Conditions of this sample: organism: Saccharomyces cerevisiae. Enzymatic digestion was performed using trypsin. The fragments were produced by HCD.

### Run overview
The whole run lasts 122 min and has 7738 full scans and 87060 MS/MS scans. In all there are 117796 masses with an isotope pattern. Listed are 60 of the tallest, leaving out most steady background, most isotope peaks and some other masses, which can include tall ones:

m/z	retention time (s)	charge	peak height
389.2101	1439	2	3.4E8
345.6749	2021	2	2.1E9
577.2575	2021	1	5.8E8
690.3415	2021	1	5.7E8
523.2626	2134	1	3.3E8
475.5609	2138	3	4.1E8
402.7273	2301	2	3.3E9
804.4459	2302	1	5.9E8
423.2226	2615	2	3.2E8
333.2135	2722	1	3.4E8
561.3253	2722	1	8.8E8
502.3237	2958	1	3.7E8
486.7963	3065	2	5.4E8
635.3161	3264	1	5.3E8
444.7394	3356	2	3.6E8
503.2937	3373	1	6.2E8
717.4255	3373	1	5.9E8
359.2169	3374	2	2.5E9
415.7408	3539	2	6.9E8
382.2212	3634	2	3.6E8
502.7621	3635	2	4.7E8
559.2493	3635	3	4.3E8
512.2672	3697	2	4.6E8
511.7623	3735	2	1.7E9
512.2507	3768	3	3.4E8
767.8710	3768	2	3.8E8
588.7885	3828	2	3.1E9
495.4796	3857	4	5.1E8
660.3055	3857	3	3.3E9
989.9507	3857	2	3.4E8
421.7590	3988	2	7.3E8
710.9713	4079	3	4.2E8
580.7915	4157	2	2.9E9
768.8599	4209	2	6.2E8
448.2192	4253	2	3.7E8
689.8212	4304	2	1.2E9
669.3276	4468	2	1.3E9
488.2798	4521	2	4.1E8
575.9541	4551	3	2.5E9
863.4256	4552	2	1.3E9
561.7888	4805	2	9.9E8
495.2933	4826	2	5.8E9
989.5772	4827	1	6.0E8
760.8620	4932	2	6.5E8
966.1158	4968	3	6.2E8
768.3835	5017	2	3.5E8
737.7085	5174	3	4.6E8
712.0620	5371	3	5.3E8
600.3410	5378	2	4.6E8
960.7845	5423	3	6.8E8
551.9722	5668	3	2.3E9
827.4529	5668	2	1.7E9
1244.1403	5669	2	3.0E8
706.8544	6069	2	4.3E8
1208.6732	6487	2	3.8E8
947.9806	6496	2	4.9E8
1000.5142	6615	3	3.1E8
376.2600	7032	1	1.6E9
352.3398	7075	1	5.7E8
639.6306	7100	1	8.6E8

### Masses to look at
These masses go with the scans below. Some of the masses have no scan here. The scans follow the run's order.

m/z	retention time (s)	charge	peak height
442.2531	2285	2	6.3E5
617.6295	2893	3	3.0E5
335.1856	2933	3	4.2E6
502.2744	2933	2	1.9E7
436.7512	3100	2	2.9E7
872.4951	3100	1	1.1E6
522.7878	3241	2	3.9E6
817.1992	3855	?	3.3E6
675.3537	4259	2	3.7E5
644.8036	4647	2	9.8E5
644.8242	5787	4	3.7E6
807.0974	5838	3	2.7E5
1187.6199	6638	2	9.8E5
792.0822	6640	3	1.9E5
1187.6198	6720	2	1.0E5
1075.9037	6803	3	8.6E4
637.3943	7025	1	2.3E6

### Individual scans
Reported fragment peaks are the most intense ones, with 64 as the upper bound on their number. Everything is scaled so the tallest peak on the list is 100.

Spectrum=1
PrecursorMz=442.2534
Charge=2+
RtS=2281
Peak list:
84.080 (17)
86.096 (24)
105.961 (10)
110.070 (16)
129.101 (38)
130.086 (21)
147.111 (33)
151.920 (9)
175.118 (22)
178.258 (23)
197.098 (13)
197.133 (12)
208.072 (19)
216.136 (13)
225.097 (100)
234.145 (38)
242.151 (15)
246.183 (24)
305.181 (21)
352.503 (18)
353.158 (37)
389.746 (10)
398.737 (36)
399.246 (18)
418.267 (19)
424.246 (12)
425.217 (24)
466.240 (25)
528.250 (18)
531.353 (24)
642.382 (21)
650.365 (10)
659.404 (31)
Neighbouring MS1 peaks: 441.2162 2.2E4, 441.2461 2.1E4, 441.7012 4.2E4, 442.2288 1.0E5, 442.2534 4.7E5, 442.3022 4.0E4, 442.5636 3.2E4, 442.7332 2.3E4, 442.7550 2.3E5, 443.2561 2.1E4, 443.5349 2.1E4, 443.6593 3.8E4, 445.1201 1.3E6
Suggested sequence: SHQIIASK
Assignment confidence: confident, 99%
Annotation: y1 +K 147.111 | y2 +S 234.145 | y3 +A 305.181 | y4 +I 418.267 | y5 +I 531.353 | y6 +Q 659.404 | y7++ +H 398.737 | b2 +SH 225.097 | b3 +Q 353.158 | b4 +I 466.240 | b6 +IA 650.365 | y1-H2O 129.101 | y1-NH3 130.086 | y2-H2O 216.136 | y6-NH3 642.382 | int(QI) 242.151 | K-NH3 immonium 84.080 | L/I immonium 86.096 | H immonium 110.070

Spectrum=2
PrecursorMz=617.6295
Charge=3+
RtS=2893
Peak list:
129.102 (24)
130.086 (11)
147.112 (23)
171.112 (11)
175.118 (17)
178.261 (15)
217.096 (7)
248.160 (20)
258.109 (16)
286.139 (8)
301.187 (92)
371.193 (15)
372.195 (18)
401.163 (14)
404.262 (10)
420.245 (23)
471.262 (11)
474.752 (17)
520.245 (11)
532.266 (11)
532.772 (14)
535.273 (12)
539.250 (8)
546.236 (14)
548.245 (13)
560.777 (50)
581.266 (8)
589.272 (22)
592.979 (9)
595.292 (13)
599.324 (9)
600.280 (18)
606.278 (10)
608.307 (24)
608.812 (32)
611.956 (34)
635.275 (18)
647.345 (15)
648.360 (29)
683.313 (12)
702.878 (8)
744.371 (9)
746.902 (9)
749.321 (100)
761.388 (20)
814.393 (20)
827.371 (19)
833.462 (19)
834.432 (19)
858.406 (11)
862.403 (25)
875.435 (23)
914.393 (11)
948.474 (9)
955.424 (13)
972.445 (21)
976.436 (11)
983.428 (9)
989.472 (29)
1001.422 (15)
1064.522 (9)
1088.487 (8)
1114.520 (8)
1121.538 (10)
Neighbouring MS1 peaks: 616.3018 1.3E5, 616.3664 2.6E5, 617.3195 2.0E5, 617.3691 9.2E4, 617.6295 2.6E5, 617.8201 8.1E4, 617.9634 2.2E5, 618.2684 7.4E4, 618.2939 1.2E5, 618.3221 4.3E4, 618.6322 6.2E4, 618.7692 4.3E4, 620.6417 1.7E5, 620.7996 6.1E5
Suggested sequence: RFDESNINNNNETKR
Assignment confidence: confident, 99%
Annotation: y1 +R 175.118 | y3 +TK 404.262 | y5 +NE 647.345 | y6 +N 761.388 | y7 +N 875.435 | y8 +N 989.472 | y10++ +NI 608.812 | b4 548.245 | b5 +S 635.275 | b6 +N 749.321 | b7 +I 862.403 | b8 +N 976.436 | y6-NH3 744.371 | y6-H2O++ 372.195 | y7-NH3 858.406 | y8-NH3 972.445 | p-NH3+++ 611.956
Probably co-isolated: FSSSSGYGGGSSR (2+), giving y6 520.245 | y7 683.313 | y10 914.393 | y11 1001.422

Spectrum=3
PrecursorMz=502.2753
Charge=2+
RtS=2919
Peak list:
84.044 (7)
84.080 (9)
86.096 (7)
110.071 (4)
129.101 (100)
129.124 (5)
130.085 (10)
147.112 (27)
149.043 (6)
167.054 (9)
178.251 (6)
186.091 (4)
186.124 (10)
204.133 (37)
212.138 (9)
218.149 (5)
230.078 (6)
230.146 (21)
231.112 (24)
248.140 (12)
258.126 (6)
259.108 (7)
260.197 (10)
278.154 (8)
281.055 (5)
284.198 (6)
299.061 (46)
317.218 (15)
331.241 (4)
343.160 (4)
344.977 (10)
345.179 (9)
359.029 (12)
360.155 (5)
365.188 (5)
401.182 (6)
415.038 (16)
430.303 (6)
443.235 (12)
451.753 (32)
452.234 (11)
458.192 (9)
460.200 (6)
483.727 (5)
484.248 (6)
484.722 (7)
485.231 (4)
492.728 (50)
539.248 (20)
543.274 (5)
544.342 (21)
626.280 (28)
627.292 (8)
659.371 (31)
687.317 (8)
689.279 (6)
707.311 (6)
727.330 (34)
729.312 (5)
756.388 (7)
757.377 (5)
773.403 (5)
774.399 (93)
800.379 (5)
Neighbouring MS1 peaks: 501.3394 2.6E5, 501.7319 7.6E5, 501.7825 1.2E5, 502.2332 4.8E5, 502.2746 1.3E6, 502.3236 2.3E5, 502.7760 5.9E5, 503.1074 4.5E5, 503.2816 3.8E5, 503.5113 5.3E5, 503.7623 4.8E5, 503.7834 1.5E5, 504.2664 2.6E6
Suggested sequence: TKDN[+0.9840]NLLGK
Assignment confidence: probable, 95%
Annotation: y1 +K 147.112 | y2 +G 204.133 | y3 +L 317.218 | y4 +L 430.303 | y5 +N 544.342 | y6 +N[+0.9840] 659.371 | y7 +D 774.399 | y8++ +K 451.753 | b2 +TK 230.146 | b3 +D 345.179 | b4 +N[+0.9840] 460.200 | y1-H2O 129.101 | y1-NH3 130.085 | y2-H2O 186.124 | y7-H2O 756.388 | y7-NH3 757.377 | y8-NH3++ 443.235 | b2-H2O 212.138 | int(LLG) 284.198 | int(N[+0.9840]NL) 343.160 | K-NH3 immonium 84.080 | L/I immonium 86.096

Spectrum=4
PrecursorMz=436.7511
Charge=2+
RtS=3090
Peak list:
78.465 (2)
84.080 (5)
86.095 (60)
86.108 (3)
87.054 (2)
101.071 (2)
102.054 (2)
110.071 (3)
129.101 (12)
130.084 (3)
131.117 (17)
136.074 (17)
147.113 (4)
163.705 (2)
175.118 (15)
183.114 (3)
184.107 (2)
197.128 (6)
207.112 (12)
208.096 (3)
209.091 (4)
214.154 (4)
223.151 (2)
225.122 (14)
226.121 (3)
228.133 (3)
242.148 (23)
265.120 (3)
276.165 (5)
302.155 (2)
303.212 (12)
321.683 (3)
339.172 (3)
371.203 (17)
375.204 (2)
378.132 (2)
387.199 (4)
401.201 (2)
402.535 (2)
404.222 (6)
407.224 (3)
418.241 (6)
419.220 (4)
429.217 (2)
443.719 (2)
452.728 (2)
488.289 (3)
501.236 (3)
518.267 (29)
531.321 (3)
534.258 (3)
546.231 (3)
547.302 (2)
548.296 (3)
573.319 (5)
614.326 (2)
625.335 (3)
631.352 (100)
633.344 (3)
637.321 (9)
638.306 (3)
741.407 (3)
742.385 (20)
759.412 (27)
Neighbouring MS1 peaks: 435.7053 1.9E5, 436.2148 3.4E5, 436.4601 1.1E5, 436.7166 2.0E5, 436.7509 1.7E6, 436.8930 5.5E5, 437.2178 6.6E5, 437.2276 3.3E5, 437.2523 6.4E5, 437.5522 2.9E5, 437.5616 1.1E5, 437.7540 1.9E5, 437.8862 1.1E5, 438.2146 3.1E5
Suggested sequence: IQLNQTR
Assignment confidence: confident, 99%
Annotation: y1 +R 175.118 | y2 +T 276.165 | y3 +Q 404.222 | y4 +N 518.267 | y5 +L 631.352 | y6 +Q 759.412 | b2 +IQ 242.148 | y3-NH3 387.199 | y4-NH3 501.236 | y5-NH3 614.326 | y6-H2O 741.407 | y6-NH3 742.385 | y6-H2O++ 371.203 | b2-NH3 225.122 | a2 214.154 | int(LN) 228.133 | L/I immonium 86.095 | N immonium 87.054 | Q immonium 101.071

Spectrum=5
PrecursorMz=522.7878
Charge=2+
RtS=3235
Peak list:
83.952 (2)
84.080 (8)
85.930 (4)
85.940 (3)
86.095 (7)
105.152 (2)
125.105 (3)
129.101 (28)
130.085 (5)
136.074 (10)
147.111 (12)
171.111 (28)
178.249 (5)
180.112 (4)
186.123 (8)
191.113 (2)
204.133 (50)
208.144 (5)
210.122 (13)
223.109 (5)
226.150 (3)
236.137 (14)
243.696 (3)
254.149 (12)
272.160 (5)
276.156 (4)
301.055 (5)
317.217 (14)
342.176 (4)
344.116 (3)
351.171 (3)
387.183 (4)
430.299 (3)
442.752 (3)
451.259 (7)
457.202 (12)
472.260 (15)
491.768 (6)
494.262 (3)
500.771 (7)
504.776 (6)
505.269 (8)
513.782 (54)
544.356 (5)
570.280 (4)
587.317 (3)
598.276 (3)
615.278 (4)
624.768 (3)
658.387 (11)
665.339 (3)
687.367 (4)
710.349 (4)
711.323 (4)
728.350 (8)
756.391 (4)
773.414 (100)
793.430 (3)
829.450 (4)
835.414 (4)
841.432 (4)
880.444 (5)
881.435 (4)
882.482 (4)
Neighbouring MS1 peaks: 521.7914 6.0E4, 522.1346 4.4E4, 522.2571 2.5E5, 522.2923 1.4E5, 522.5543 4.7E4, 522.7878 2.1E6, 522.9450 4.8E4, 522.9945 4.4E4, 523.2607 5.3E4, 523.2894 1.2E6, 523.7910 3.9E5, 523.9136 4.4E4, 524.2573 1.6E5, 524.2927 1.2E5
Relative to scan 3, this peptide measures about 41.02 Da heavier. Shared peaks include scan 3's y1, y2, y3, y4 and y5.
Suggested sequence: [+42.0106]-TKDNNLLGK
Assignment confidence: probable, 85%
Annotation: y1 +K 147.111 | y2 +G 204.133 | y3 +L 317.217 | y4 +L 430.299 | y5 +N 544.356 | y6 +N 658.387 | y7 +D 773.414 | y8++ +K 451.259 | b2 +[+42.0106]-TK 272.160 | b3 +D 387.183 | b5 +NN 615.278 | b6 +L 728.350 | b7 +L 841.432 | y1-H2O 129.101 | y1-NH3 130.085 | y2-H2O 186.123 | y7-NH3 756.391 | y8-NH3++ 442.752 | b2-H2O 254.149 | b6-H2O 710.349 | b6-NH3 711.323 | b8-H2O 880.444 | b8-NH3 881.435 | p-H2O++ 513.782 | int(LG) 171.111 | int(NNL) 342.176 | int(DNN) 344.116 | int(DNNL) 457.202 | K-NH3 immonium 84.080 | L/I immonium 86.095

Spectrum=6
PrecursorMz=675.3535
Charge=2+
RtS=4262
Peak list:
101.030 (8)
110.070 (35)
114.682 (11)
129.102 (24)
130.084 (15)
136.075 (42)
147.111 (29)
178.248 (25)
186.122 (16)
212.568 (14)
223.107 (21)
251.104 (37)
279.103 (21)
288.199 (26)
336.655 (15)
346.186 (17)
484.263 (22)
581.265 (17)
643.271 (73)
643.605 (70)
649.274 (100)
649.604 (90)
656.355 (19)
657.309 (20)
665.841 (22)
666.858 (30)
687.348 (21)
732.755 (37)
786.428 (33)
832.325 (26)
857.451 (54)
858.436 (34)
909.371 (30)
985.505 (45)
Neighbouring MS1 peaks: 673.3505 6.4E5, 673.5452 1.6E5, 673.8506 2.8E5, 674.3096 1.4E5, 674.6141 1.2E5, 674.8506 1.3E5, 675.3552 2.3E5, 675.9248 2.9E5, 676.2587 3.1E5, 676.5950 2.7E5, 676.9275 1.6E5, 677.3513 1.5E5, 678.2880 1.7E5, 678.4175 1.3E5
Suggested sequence: none found

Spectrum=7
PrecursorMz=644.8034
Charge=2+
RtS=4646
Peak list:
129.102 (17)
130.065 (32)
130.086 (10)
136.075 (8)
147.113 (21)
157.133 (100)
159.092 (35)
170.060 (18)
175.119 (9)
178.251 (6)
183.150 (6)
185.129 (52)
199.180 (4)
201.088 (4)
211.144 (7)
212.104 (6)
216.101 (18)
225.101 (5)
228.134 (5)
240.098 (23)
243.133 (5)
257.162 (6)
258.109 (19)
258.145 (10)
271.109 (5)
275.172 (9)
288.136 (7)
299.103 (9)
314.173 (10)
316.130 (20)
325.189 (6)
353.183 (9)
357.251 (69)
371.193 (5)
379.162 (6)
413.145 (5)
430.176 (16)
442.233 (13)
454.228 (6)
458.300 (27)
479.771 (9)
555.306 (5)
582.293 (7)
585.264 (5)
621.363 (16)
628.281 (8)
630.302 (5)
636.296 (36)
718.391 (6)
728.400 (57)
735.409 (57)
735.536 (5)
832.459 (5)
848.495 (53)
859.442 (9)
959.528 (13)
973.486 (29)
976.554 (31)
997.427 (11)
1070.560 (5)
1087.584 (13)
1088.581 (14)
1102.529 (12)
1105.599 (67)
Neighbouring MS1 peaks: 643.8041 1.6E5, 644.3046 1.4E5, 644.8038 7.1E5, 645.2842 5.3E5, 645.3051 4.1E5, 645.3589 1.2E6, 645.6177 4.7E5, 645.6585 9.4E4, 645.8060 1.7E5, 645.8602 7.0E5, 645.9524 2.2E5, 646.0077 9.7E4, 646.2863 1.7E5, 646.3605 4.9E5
Suggested sequence: WENMPNLEQK
Assignment confidence: confident, 99%
Annotation: y1 +K 147.113 | y2 +Q 275.172 | y6 728.400 | y7 +M 859.442 | y8 +N 973.486 | y9 +E 1102.529 | b2 +WE 316.130 | b3 +N 430.176 | y1-H2O 129.102 | y1-NH3 130.086 | y2-H2O 257.162 | y2-NH3 258.145 | b3-NH3 413.145 | a2 288.136 | p-NH3++ 636.296 | int(PNL) 325.189 | int(LEQ-H2O) 353.183 | int(LEQ) 371.193 | int(PNLEQ) 582.293 | W immonium 159.092

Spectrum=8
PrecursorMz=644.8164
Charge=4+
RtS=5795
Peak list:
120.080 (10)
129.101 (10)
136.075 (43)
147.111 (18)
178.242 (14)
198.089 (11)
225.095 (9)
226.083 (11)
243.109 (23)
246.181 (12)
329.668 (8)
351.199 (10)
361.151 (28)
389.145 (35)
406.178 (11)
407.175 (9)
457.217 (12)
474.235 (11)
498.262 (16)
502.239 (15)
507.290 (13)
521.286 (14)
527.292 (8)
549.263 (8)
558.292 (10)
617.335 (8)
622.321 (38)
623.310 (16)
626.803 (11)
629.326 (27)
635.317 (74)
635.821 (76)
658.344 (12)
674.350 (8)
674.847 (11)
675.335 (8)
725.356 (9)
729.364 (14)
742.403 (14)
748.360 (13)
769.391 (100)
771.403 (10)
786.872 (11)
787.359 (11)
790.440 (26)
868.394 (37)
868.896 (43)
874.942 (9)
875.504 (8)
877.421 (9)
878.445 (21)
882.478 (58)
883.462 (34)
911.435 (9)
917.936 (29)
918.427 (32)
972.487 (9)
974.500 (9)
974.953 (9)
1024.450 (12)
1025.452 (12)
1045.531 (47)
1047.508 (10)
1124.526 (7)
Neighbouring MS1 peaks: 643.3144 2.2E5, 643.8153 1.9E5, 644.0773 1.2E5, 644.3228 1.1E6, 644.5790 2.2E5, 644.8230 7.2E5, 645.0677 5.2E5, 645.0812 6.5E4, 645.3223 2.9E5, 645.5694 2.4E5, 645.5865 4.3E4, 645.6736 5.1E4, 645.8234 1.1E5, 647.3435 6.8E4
Suggested sequence: DKLNSAIVYDRDFQYSYFGFK
Assignment confidence: confident, 99%
Annotation: y1 +K 147.111 | y3 +GF 351.199 | y4 +F 498.262 | y6 +SY 748.360 | y7 +Y 911.435 | y12++ 786.872 | y13++ +Y 868.394 | y14++ +V 917.936 | b5 558.292 | b6 +A 629.326 | b7 +I 742.403 | b13++ 769.391 | y1-H2O 129.101 | F immonium 120.080 | Y immonium 136.075 | y13++ isotope 868.896
Probably co-isolated: QNYLFDNFVK (2+), giving b2 243.109 | y2 246.181 | y4 507.290 | y5 622.321 | y7 882.478 | y8 1045.531

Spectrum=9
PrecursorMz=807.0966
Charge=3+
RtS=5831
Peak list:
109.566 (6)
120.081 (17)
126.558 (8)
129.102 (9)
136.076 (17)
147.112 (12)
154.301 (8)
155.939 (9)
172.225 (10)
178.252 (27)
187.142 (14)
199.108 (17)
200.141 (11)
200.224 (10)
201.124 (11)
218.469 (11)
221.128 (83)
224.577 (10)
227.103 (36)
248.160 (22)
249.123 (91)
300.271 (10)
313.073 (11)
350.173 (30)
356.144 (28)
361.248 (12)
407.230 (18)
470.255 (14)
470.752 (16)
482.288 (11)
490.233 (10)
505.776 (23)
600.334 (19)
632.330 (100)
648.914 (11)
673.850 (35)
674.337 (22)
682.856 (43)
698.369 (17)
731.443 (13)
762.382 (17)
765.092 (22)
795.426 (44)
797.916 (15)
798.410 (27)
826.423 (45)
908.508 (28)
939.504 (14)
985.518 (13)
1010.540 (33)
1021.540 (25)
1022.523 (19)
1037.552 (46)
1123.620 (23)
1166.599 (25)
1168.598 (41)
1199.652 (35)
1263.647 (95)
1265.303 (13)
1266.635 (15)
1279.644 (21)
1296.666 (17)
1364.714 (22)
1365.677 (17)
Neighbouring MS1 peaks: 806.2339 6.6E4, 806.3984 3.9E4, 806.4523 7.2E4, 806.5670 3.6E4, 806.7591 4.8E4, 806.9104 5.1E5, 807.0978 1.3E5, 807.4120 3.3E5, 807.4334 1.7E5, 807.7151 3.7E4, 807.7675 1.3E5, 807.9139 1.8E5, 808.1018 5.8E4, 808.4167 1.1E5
Suggested sequence: RLEPMAQLAIQFGNDSIKPYK
Assignment confidence: probable, 90%
Annotation: y1 +K 147.112 | y3 +PY 407.230 | y9 1021.540 | y10 +F 1168.598 | y11 +Q 1296.666 | b6 698.369 | b7 +Q 826.423 | b8 +L 939.504 | b8++ 470.255 | b9 +A 1010.540 | b9++ 505.776 | b10 +I 1123.620 | y1-H2O 129.102 | y11-NH3 1279.644 | F immonium 120.081 | Y immonium 136.076 | b8++ isotope 470.752

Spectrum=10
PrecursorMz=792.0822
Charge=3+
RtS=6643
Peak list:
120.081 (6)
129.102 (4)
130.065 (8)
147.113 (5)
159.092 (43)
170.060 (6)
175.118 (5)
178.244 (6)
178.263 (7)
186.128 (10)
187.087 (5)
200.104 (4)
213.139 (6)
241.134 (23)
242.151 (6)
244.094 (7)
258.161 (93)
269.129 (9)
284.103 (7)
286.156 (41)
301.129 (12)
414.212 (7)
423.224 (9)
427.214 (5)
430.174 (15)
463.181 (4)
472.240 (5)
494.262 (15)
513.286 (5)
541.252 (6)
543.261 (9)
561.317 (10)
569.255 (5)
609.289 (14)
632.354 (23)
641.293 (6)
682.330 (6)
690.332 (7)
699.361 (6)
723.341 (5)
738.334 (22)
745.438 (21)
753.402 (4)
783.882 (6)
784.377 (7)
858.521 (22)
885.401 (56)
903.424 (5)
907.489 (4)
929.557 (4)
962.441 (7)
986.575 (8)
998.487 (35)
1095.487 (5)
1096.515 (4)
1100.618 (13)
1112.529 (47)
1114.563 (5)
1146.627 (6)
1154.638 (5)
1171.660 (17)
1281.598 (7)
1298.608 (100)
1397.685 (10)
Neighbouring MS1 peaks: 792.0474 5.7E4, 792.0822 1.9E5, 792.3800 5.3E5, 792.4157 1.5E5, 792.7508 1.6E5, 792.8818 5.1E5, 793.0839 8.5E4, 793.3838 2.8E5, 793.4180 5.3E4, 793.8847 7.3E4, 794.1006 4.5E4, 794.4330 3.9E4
Suggested sequence: QDWIFSGQLQANGALIASLWR
Assignment confidence: confident, 98%
Annotation: y1 +R 175.118 | y4 +SLW 561.317 | y5 +A 632.354 | y6 +I 745.438 | y7 +L 858.521 | y8 +A 929.557 | y9 +G 986.575 | y10 +N 1100.618 | y11 +A 1171.660 | b2 +QD 244.094 | b3 +W 430.174 | b4 +I 543.261 | b5 +F 690.332 | b8 +SGQ 962.441 | y11-NH3 1154.638 | y17-H2O++ 907.489 | int(GAL) 242.151 | F immonium 120.081 | W immonium 159.092

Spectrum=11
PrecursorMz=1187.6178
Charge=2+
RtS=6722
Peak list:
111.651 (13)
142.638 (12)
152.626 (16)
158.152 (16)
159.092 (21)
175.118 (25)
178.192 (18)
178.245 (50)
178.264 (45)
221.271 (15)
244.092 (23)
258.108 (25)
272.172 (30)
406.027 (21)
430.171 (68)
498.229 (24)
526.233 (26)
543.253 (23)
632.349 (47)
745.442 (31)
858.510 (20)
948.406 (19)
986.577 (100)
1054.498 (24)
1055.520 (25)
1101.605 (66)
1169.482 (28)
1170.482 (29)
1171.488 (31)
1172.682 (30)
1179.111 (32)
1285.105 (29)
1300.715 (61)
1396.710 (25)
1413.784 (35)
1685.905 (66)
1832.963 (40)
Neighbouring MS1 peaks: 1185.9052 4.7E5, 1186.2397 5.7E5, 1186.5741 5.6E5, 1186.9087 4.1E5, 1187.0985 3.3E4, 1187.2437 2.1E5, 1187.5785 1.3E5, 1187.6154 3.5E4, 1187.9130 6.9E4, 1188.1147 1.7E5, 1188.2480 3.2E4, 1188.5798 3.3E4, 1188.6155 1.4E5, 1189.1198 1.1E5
Same neutral mass as scan 10, in a different charge state. Recurring here: scan 10's b2, b3, b4, y1, y5, y6, y7 and y9.
Suggested sequence: QDWIFSGQLQANGALIASLWR
Assignment confidence: probable, 90%
Annotation: y1 +R 175.118 | y5 632.349 | y6 +I 745.442 | y7 +L 858.510 | y9 +GA 986.577 | b2 +QD 244.092 | b3 +W 430.171 | b4 +I 543.253 | b4-NH3 526.233 | p-NH3++ 1179.111 | W immonium 159.092

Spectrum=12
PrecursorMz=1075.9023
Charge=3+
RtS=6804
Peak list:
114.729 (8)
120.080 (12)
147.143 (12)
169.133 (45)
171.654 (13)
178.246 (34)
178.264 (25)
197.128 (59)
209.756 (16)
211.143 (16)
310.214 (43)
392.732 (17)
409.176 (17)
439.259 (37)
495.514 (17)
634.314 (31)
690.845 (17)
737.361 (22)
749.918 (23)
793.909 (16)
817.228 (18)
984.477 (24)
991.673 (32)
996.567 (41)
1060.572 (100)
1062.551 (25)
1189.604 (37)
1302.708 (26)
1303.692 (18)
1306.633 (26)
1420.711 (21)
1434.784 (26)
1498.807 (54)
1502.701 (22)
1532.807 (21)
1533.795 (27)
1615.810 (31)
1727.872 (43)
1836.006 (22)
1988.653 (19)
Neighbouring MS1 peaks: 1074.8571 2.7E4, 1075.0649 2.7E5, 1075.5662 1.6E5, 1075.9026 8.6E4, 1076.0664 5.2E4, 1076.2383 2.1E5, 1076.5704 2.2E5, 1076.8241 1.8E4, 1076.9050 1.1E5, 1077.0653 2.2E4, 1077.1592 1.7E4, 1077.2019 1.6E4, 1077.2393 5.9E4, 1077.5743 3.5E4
Suggested sequence: FSPWILQDHTEFLIPVLEPIINTLM[+15.9949]DK
Assignment confidence: possible, 60%
Annotation: y3 +M[+15.9949]DK 409.176 | y6 +NTL 737.361 | y9 +PII 1060.572 | y10 +E 1189.604 | y11 +L 1302.708 | y13 +PV 1498.807 | y13++ 749.918 | b14 1727.872 | int(IPV) 310.214 | int(PVLE) 439.259 | F immonium 120.080

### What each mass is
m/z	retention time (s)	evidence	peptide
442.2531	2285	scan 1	SHQIIASK
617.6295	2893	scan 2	RFDESNINNNNETKR
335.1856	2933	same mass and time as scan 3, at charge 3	TKDN[+0.9840]NLLGK
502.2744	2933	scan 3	TKDN[+0.9840]NLLGK
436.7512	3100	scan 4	IQLNQTR
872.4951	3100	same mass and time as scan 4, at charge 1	IQLNQTR
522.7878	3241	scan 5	[+42.0106]-TKDNNLLGK
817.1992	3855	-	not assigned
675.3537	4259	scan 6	not assigned
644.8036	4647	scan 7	WENMPNLEQK
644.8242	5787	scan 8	DKLNSAIVYDRDFQYSYFGFK
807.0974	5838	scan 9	RLEPMAQLAIQFGNDSIKPYK
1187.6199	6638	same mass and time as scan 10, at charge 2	QDWIFSGQLQANGALIASLWR
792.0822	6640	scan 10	QDWIFSGQLQANGALIASLWR
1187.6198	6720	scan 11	QDWIFSGQLQANGALIASLWR
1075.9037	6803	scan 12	FSPWILQDHTEFLIPVLEPIINTLM[+15.9949]DK (uncertain)
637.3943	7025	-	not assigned